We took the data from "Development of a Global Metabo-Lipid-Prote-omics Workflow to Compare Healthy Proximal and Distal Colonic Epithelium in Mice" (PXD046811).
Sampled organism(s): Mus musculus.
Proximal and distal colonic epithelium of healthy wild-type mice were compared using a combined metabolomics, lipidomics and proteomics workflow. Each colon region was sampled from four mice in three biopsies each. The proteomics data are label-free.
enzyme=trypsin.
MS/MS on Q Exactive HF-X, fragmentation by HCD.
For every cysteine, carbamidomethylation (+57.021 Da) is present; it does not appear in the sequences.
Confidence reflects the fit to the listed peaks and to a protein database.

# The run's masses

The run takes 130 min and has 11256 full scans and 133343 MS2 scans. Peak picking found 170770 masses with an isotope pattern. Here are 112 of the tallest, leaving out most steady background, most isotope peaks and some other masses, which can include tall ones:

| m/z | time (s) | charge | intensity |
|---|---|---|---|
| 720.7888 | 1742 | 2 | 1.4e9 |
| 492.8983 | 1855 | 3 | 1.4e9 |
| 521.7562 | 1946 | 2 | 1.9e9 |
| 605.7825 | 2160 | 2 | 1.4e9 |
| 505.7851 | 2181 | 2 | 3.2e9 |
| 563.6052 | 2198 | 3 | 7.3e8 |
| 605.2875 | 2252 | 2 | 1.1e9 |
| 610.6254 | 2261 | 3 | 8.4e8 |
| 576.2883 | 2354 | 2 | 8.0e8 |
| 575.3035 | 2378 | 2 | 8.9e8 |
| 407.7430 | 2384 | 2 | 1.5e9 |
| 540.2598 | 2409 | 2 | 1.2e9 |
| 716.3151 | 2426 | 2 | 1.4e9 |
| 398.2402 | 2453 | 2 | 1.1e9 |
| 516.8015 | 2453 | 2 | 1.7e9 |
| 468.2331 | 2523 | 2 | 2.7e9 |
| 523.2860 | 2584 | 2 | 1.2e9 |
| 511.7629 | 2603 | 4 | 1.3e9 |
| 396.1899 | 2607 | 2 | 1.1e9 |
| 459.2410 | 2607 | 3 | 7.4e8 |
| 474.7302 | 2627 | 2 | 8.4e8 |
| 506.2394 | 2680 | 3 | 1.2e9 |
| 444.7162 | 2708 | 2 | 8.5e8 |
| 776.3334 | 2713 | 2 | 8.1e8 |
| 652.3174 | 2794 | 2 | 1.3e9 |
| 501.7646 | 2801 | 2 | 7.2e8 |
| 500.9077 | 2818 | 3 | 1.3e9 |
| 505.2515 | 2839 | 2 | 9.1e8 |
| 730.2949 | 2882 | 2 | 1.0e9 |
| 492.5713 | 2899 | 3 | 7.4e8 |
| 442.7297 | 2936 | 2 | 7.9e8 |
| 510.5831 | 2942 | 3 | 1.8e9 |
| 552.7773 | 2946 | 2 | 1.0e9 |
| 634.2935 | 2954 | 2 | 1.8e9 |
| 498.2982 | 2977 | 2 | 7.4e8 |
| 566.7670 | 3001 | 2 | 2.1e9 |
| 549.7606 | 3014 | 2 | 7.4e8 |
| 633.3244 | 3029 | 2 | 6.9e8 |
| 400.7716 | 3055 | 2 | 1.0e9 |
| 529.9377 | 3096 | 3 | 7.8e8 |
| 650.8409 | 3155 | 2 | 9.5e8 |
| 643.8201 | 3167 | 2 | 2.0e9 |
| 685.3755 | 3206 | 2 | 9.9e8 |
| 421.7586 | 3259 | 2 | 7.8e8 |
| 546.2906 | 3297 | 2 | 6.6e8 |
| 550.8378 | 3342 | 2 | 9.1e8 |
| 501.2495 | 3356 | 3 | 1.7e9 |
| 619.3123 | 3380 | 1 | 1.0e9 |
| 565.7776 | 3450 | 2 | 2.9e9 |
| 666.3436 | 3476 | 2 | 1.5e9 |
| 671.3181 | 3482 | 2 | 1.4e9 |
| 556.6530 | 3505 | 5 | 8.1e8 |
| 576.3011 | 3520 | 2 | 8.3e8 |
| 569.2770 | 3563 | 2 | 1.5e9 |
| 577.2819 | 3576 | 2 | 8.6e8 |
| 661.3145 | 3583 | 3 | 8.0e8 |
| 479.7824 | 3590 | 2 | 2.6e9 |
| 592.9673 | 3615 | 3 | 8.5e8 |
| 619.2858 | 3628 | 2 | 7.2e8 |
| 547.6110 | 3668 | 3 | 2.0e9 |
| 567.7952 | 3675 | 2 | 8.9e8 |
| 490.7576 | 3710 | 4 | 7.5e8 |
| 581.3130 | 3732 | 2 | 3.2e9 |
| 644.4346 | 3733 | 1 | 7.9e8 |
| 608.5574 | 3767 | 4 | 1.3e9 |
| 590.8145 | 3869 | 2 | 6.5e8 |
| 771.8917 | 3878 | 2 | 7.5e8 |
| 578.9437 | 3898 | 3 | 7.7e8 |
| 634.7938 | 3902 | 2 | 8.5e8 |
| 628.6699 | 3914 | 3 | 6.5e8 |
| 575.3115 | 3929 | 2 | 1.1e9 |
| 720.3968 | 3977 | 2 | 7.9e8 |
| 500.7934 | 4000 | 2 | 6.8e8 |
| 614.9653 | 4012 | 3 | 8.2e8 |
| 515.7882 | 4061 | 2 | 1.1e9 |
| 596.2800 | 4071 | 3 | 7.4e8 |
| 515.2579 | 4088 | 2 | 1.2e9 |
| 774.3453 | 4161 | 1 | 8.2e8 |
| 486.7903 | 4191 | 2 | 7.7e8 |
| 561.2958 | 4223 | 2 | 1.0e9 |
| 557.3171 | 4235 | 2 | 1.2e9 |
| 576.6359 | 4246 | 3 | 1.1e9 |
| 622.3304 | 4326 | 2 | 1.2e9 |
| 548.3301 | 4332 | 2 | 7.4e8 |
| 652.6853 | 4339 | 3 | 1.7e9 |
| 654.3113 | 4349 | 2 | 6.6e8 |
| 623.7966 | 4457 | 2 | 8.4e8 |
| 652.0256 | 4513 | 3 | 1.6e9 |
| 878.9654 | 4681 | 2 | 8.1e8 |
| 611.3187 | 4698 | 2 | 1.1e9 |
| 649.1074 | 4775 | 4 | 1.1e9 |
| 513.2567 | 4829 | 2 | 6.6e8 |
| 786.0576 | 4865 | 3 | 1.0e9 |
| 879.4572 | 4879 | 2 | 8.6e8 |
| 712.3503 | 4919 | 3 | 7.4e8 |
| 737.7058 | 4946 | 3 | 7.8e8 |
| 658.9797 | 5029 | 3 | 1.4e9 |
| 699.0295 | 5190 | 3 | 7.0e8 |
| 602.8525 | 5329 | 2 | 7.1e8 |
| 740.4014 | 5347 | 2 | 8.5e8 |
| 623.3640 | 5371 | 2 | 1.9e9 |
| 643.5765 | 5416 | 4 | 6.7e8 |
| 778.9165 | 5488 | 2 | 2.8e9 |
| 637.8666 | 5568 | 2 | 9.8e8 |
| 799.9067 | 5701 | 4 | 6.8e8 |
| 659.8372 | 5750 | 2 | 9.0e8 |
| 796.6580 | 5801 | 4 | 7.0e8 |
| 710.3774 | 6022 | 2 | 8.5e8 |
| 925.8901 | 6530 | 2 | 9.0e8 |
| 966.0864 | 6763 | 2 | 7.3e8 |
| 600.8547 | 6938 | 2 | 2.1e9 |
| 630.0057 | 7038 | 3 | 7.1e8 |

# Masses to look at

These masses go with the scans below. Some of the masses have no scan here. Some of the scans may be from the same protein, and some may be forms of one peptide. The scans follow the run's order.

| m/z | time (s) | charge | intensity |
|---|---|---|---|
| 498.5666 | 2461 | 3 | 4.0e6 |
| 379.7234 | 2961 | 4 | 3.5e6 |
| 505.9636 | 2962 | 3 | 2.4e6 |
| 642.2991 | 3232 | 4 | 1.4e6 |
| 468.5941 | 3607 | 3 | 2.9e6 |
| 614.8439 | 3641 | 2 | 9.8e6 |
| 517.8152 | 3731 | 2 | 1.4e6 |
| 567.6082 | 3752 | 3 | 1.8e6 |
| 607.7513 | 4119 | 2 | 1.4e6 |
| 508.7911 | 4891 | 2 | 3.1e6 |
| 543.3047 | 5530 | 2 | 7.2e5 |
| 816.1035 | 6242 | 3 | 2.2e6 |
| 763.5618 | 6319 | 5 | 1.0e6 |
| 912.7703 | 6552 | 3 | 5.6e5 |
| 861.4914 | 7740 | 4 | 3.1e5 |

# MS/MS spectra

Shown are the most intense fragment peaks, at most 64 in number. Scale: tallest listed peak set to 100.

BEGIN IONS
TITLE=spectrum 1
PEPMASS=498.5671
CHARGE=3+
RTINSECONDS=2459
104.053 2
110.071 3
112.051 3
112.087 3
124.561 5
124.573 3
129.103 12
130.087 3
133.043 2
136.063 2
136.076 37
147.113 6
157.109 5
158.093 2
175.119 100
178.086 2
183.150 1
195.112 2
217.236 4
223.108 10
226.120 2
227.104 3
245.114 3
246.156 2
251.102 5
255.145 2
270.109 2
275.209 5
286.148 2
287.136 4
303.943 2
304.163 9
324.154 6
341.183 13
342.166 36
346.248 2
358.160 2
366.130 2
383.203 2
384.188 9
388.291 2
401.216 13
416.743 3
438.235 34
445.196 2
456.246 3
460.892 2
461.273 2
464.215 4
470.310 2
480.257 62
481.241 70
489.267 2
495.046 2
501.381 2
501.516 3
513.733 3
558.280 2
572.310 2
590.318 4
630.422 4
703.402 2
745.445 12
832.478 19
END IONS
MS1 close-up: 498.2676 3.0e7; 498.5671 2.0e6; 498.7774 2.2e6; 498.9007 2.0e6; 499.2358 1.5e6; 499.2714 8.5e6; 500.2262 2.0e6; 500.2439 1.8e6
Fragment matches: 147.113 [y1 +K], 275.209 [y2 +K], 346.248 [y3 +A], 461.273 [y4 +D], 590.318 [y5 +E], 703.402 [y6 +L], 129.103 [y1-H2O], 130.087 [y1-NH3], 572.310 [y5-H2O], 104.053 [imm(M)], 110.071 [imm(H)], 133.043 [imm(C(cam))]
Top candidate: MNHFTCLEDAKK (90%)

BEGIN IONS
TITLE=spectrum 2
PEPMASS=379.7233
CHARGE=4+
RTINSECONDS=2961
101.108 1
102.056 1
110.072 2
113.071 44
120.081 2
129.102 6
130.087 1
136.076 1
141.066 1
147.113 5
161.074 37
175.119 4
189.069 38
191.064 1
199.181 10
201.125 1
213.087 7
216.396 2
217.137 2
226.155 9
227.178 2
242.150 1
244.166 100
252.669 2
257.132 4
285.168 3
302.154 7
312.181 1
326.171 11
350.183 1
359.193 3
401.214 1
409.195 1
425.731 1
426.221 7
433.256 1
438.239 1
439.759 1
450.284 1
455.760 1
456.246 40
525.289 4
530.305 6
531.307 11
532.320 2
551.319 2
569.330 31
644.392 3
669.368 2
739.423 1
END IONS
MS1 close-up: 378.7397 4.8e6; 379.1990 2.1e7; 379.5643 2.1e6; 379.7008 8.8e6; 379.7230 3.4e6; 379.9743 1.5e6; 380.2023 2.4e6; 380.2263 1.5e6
Fragment matches: 175.119 [y1 +R], 312.181 [y2 +H], 426.221 [y3 +N], 525.289 [y4 +V], 739.423 [y6 +TL], 569.330 [y10(2+)], 285.168 [y10(4+)], 450.284 [b4], 439.759 [b8(2+)], 409.195 [y3-NH3], 425.731 [y7-H2O(2+)], 433.256 [b4-NH3], 101.108 [a1], 102.056 [imm(E)], 110.072 [imm(H)]
Top candidate: KLHAVVETLVNHR (90%)

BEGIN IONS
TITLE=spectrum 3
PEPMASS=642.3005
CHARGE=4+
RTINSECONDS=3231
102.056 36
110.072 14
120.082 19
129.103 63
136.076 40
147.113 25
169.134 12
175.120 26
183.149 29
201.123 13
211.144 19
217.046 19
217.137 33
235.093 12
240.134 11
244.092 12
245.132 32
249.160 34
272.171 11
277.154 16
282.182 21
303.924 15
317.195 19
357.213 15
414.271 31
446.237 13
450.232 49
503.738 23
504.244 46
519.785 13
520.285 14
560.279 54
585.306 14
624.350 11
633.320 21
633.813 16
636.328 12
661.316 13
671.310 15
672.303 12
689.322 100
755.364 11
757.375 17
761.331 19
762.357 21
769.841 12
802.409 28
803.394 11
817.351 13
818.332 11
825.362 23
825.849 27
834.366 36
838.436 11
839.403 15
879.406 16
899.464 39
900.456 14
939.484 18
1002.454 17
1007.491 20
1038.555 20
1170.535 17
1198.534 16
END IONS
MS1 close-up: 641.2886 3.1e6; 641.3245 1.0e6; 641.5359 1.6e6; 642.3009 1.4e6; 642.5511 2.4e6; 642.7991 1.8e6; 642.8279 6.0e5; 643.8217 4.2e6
Fragment matches: 175.120 [y1 +R], 317.195 [y3 +AA], 446.237 [y4 +E], 560.279 [y5 +N], 689.322 [y6 +E], 802.409 [y7 +I], 899.464 [y8 +P], 450.232 [y8(2+)], 769.841 [b13(2+)], 834.366 [b14(2+) +E], 671.310 [y6-H2O], 672.303 [y6-NH3], 240.134 [b2-NH3], 761.331 [b13-NH3(2+)], 825.362 [b14-H2O(2+)], 825.849 [b14-NH3(2+)], 357.213 [internal KDI], 102.056 [imm(E)], 120.082 [imm(F)]
Top candidate: QKDIFAM(+15.99)DDKSENEPIENEAAR (90%)

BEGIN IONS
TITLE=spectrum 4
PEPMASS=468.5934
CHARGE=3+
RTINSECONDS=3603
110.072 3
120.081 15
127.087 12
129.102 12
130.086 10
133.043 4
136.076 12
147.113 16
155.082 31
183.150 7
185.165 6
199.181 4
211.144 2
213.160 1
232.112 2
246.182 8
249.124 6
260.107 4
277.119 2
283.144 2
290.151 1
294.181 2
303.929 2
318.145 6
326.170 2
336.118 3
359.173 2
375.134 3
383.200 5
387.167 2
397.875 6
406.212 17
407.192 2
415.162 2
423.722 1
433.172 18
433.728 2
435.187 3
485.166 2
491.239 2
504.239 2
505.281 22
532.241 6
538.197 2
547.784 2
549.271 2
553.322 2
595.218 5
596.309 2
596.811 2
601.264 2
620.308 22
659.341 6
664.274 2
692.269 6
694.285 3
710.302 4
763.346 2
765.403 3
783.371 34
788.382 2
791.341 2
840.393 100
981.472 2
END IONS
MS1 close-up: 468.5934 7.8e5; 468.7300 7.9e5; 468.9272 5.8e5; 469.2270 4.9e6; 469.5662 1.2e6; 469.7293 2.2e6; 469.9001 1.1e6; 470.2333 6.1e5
Fragment matches: 553.322 [y4], 765.403 [y6 +PD], 383.200 [y6(2+)], 433.728 [y7(2+) +T], 981.472 [y8 +D], 491.239 [y8(2+)], 547.784 [y9(2+) +I], 596.309 [y10(2+) +P], 397.875 [y10(3+)], 213.160 [b2 +LV], 326.170 [y5-NH3(2+)], 185.165 [a2], 110.072 [imm(H)], 596.811 [y10(2+) 13C]
Top candidate: LVPIDTPDHLQR (90%)

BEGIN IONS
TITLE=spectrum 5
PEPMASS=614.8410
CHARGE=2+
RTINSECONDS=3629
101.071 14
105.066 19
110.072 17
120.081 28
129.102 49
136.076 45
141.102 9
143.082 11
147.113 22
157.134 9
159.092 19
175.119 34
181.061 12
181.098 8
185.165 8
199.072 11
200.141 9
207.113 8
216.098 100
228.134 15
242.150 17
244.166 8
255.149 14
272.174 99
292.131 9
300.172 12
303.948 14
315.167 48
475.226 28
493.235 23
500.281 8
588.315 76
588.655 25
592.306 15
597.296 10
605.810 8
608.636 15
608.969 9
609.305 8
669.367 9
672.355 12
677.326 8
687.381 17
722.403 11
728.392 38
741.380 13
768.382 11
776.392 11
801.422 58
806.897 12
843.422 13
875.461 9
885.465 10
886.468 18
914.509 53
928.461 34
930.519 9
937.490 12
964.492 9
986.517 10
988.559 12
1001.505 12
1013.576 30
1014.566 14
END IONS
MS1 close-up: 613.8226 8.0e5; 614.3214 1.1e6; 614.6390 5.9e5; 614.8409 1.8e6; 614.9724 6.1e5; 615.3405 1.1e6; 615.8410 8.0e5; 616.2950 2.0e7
Fragment matches: 175.119 [y1 +R], 475.226 [y4 +GNE], 588.315 [y5 +I], 687.381 [y6 +V], 801.422 [y7 +N], 914.509 [y8 +I], 1013.576 [y9 +V], 216.098 [b2 +SQ], 315.167 [b3 +V], 669.367 [y6-H2O], 199.072 [b2-NH3], 101.071 [imm(Q)]
Top candidate: SQVINVIGNER (90%)

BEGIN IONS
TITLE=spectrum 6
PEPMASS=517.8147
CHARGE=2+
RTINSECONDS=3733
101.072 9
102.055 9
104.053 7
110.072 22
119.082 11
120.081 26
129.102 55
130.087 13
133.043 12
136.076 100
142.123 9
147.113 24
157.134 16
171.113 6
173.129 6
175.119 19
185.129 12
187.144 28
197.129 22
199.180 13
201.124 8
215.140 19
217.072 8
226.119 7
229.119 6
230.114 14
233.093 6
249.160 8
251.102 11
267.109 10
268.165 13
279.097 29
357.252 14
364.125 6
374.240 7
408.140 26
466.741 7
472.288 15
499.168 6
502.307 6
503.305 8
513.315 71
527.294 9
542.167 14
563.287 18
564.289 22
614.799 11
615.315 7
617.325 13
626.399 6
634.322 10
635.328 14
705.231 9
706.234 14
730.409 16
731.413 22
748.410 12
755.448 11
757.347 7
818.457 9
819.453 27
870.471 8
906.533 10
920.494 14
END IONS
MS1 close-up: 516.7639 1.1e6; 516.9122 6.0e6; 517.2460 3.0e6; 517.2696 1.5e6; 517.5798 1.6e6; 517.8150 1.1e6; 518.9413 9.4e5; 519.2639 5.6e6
Fragment matches: 147.113 [y1 +K], 357.252 [y3 +PI], 906.533 [y8], 129.102 [y1-H2O], 130.087 [y1-NH3], 120.081 [imm(F)]
Top candidate: KTTSLFPIK (90%)
Another precursor seems to contribute: HEDCYILDQGGLK (3+), giving 267.109 [b2], 374.240 [y4], 542.167 [b4], 617.325 [y6], 705.231 [b5], 730.409 [y7]

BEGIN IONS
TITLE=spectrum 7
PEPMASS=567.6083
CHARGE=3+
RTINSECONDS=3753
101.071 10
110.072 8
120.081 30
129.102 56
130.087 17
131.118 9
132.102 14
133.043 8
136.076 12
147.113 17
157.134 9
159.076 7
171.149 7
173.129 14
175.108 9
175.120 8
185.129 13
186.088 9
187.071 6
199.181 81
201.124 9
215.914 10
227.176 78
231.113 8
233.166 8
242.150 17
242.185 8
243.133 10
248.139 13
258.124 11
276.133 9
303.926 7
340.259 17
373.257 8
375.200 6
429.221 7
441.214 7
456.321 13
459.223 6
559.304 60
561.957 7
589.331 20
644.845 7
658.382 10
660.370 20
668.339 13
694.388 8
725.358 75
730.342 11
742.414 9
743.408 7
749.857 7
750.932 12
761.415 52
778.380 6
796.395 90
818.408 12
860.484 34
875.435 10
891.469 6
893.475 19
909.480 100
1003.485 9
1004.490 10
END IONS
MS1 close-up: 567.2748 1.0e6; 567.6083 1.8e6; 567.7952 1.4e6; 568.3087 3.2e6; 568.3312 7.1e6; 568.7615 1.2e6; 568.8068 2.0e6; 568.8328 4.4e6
Fragment matches: 147.113 [y1 +K], 749.857 [y13(2+)], 129.102 [y1-H2O], 130.087 [y1-NH3], 893.475 [y8-NH3], 175.108 [a2], 110.072 [imm(H)], 133.043 [imm(C(cam))]
Top candidate: TTGEELCNGHGLWVK (60%)
Another precursor seems to contribute: QFVTATDVVR (2+), giving 175.120 [y1], 276.133 [b2], 373.257 [y3], 375.200 [b3], 589.331 [y5], 660.370 [y6], 761.415 [y7], 860.484 [y8]

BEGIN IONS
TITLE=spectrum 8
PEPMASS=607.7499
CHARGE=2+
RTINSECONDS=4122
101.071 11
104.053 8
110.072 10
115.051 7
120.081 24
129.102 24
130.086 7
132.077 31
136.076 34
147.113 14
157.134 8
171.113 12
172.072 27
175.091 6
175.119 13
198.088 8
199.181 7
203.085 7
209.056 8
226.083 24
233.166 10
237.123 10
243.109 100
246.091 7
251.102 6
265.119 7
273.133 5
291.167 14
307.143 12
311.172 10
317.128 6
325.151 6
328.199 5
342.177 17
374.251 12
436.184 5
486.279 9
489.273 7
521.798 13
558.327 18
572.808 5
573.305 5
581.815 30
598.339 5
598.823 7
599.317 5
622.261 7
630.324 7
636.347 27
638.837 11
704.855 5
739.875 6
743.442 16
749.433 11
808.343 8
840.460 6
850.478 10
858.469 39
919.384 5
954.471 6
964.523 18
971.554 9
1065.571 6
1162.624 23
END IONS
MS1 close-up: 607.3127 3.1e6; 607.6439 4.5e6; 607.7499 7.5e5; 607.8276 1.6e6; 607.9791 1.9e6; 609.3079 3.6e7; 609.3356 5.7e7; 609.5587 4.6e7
Fragment matches: 147.113 [y1 +K], 307.143 [y2 +C], 436.184 [y3 +E], 622.261 [y4 +W], 808.343 [y5 +W], 129.102 [y1-H2O], 130.086 [y1-NH3], 919.384 [y6-NH3], 251.102 [a2], 101.071 [imm(Q)], 136.076 [imm(Y)]
Top candidate: YDQWWECK (90%)

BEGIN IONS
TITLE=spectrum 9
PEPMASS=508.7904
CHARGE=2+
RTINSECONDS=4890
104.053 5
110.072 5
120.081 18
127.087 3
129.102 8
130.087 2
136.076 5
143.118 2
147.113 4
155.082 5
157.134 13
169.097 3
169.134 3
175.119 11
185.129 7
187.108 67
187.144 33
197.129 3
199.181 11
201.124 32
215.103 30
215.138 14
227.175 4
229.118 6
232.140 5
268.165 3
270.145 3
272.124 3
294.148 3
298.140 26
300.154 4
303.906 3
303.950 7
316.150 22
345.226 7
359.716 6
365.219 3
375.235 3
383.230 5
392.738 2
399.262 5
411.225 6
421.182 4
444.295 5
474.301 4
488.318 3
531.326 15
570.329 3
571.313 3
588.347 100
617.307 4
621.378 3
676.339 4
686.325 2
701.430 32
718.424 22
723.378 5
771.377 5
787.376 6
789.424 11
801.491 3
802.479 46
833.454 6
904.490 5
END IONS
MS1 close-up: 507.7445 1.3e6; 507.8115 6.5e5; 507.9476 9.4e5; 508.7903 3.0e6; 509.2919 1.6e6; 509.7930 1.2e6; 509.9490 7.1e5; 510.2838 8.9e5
Fragment matches: 175.119 [y1 +R], 232.140 [y2 +G], 345.226 [y3 +L], 444.295 [y4 +V], 531.326 [y5 +S], 588.347 [y6 +G], 701.430 [y7 +L], 802.479 [y8 +T], 215.103 [b2 +DV], 316.150 [b3 +T], 392.738 [y8-H2O(2+)], 298.140 [b3-H2O], 411.225 [b4-H2O], 187.108 [a2], 187.144 [internal TL-CO], 197.129 [internal TL-H2O], 201.124 [internal VT], 215.138 [internal TL]
Top candidate: DVTLGSVLGR (99%)

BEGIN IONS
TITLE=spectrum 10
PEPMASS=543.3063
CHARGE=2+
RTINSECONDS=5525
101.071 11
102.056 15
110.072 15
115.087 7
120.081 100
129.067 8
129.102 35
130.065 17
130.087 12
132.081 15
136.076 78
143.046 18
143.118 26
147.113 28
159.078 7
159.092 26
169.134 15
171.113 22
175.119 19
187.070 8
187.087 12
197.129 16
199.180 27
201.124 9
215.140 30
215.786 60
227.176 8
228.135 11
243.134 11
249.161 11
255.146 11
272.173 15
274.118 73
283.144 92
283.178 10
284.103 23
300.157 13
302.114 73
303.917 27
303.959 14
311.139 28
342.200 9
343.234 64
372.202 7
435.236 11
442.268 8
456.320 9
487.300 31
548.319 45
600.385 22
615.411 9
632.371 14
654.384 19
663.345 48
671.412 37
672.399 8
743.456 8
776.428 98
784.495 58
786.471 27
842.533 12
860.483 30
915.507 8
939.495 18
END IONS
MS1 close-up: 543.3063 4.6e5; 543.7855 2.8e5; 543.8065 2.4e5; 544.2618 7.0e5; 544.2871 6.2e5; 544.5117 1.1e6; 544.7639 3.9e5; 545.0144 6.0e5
Fragment matches: 147.113 [y1 +K], 343.234 [y3 +PV], 456.320 [y4 +L], 671.412 [y6 +QS], 784.495 [y7 +L], 302.114 [b2 +DW], 939.495 [b8], 129.102 [y1-H2O], 130.087 [y1-NH3], 654.384 [y6-NH3], 284.103 [b2-H2O], 274.118 [a2], 442.268 [internal LQSL], 101.071 [imm(Q)], 159.092 [imm(W)]
Top candidate: DWLQSLPVK (99%)
Another precursor seems to contribute: FYLDLYPR (2+), giving 175.119 [y1], 272.173 [y2], 311.139 [b2], 435.236 [y3], 548.319 [y4], 663.345 [y5], 776.428 [y6]

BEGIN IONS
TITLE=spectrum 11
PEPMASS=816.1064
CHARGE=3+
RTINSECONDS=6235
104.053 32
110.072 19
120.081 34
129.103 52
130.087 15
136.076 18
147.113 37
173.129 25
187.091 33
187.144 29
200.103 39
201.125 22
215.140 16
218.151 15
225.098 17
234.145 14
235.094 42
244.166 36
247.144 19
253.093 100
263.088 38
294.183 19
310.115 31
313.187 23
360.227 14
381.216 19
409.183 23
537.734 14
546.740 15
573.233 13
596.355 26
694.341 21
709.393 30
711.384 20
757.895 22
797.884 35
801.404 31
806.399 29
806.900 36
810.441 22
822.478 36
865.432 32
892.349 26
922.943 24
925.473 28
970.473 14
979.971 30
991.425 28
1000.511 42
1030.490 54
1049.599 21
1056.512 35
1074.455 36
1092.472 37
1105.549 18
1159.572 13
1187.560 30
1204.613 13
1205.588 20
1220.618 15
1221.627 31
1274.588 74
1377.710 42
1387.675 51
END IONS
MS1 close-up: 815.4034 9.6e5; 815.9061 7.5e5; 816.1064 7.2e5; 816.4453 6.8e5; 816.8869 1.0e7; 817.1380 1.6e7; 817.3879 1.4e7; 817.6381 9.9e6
Fragment matches: 147.113 [y1 +K], 234.145 [y2 +S], 381.216 [y3 +F], 709.393 [y6 +TNI], 822.478 [y7 +I], 1049.599 [y9 +NL], 201.125 [b2 +TV], 1000.511 [b9], 129.103 [y1-H2O], 130.087 [y1-NH3], 173.129 [a2], 810.441 [p-NH3(3+)], 120.081 [imm(F)]
Top candidate: TVVKPCSLDPATQNLITNIFSK (90%)
Another precursor seems to contribute: MMVDKDGDVTITNDGATILSMMDVDHQIAK (4+), giving 218.151 [y2], 263.088 [b2], 596.355 [y5], 711.384 [y6], 925.473 [y8], 991.425 [b9], 1056.512 [y9], 1092.472 [b10], 1187.560 [y10], 1274.588 [y11], 1387.675 [y12]

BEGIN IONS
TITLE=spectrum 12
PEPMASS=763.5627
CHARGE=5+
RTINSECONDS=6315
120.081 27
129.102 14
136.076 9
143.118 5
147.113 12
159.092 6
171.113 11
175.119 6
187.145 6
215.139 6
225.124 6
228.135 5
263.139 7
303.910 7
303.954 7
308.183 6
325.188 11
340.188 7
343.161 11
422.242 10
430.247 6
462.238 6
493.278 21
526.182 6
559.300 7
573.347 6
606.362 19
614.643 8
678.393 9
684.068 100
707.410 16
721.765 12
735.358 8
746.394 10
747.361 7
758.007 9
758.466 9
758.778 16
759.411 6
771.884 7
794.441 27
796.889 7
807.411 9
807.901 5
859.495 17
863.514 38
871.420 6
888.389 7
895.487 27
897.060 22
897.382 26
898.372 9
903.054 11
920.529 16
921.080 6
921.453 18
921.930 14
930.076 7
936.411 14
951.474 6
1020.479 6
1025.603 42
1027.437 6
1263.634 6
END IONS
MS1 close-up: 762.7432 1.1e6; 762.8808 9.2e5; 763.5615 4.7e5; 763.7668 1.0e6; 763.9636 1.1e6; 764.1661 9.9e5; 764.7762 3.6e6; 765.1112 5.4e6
Fragment matches: 147.113 [y1 +K], 422.242 [y3 +FQ], 493.278 [y4 +A], 606.362 [y5 +L], 707.410 [y6 +T], 794.441 [y7 +S], 895.487 [y8 +T], 171.113 [b2 +LG], 228.135 [b3 +G], 343.161 [b4 +D], 903.054 [b23(3+)], 129.102 [y1-H2O], 143.118 [a2], 120.081 [imm(F)], 136.076 [imm(Y)]
Top candidate: LGGDFFTDEDEHVIQHCFHYTGTVLTSTLAFQK (90%)

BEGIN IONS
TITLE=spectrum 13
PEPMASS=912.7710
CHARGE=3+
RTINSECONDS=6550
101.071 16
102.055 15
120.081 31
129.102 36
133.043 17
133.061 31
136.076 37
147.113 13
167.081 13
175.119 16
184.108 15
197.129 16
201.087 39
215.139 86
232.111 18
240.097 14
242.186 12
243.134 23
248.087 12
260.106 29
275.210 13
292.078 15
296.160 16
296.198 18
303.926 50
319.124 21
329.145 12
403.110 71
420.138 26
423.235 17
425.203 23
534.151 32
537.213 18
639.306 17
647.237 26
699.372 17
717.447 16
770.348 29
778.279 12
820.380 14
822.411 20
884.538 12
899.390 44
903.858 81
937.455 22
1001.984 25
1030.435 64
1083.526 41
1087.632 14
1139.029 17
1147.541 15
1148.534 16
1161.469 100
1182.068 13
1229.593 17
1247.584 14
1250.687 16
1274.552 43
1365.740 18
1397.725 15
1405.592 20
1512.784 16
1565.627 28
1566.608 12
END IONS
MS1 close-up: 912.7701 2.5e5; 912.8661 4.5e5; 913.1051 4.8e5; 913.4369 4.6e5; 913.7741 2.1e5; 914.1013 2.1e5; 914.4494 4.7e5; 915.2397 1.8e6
Fragment matches: 147.113 [y1 +K], 275.210 [y2 +K], 717.447 [y6], 1087.632 [y9 +EQL], 1250.687 [y10 +Y], 1365.740 [y11 +D], 1512.784 [y12 +F], 822.411 [y13(2+) +M], 937.455 [y15(2+) +TE], 1001.984 [y16(2+) +E], 1083.526 [y17(2+) +Y], 1147.541 [y18(2+) +Q], 1247.584 [y20(2+) +AE], 243.134 [b2 +EL], 129.102 [y1-H2O], 1139.029 [y18-NH3(2+)], 296.160 [b3-H2O], 425.203 [b4-H2O], 102.055 [a1], 215.139 [a2], 329.145 [internal AEQ], 101.071 [imm(Q)], 120.081 [imm(F)], 136.076 [imm(Y)]
Top candidate: ELAEQYETEMFDYEQLSELLKK (99%)
Another precursor seems to contribute: QMCMIMMEMTDFTR (2+), giving 175.119 [y1], 260.106 [b2], 420.138 [b3], 423.235 [y3], 639.306 [y5], 770.348 [y6], 899.390 [y7], 1030.435 [y8], 1161.469 [y9], 1274.552 [y10], 1405.592 [y11], 1565.627 [y12]

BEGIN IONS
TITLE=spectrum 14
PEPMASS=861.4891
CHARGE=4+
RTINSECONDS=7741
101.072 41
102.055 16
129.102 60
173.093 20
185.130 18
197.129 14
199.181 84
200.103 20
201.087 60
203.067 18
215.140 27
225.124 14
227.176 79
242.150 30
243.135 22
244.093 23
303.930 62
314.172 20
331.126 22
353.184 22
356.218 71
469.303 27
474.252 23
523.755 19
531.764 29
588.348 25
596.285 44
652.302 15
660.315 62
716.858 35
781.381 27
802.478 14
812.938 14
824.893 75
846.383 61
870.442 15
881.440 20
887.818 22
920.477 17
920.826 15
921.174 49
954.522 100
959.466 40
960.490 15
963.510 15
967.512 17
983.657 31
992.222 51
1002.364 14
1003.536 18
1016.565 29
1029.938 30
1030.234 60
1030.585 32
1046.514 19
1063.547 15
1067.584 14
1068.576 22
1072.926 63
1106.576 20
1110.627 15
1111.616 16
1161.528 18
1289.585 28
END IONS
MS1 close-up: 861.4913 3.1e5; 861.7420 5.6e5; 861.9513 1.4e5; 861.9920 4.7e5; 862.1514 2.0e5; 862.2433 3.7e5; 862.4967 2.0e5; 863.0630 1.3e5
Fragment matches: 588.348 [y6], 802.478 [y8 +TL], 1016.565 [y10 +DV], 812.938 [y15(2+)], 887.818 [y25(3+)], 954.522 [y27(3+) +TV], 992.222 [y28(3+) +L], 1072.926 [y30(3+) +EL], 1110.627 [y31(3+) +L], 227.176 [b2 +IL], 356.218 [b3 +E], 469.303 [b4 +L], 1003.536 [y19-NH3(2+)], 199.181 [a2], 242.150 [internal AVA], 102.055 [imm(E)]
Top candidate: ILELLTVTRPNAVALVDAFDFKDVTLGSVLGR (90%)

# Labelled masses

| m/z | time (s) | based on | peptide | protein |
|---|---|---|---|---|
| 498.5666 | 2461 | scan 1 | MNHFTCLEDAKK | Parp3 |
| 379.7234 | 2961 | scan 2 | KLHAVVETLVNHR | Snx1 |
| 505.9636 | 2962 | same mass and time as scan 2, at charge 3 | KLHAVVETLVNHR | Snx1 |
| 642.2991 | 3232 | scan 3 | QKDIFAM(+15.99)DDKSENEPIENEAAR | Suclg2 |
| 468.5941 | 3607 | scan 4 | LVPIDTPDHLQR | Hectd3 |
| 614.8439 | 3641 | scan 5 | SQVINVIGNER | Dock1 |
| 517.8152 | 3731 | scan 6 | KTTSLFPIK | Snx1 |
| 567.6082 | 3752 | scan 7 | TTGEELCNGHGLWVK (uncertain) | Hectd3, if the peptide is right |
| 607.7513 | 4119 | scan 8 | YDQWWECK | Hectd3 |
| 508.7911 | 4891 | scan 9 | DVTLGSVLGR | Acox1 |
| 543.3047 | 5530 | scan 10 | DWLQSLPVK | Flrt3 |
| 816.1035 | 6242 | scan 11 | TVVKPCSLDPATQNLITNIFSK | Parp3 |
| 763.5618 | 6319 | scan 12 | LGGDFFTDEDEHVIQHCFHYTGTVLTSTLAFQK | a variant or close relative of Pde2a |
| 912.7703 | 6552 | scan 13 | ELAEQYETEMFDYEQLSELLKK | Dock1 |
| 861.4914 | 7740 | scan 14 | ILELLTVTRPNAVALVDAFDFKDVTLGSVLGR | Acox1 |

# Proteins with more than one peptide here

- Scans 1 and 11: 2 peptides of Protein mono-ADP-ribosyltransferase PARP3 (Parp3, Q3ULW8). These scans cover residues 109-120 and 177-198 of its 533 residues.
- Scans 2 and 6: 2 peptides of Sorting nexin-1 (Snx1, Q9WV80). These scans cover residues 61-69 and 325-337 of its 522 residues.
- Scans 4 and 8: 2 peptides of E3 ubiquitin-protein ligase HECTD3 (Hectd3, Q3U487). These scans cover residues 152-163 and 524-531 of its 861 residues. Scan 7 may belong here too.
- Scans 5 and 13: 2 peptides of Dedicator of cytokinesis protein 1 (Dock1, Q8BUR4). These scans cover residues 1299-1320 and 1743-1753 of its 1865 residues.
- Scans 9 and 14: 2 peptides of Peroxisomal acyl-coenzyme A oxidase 1 (Acox1, Q9R0H0). These scans cover residues 592-623 of its 661 residues.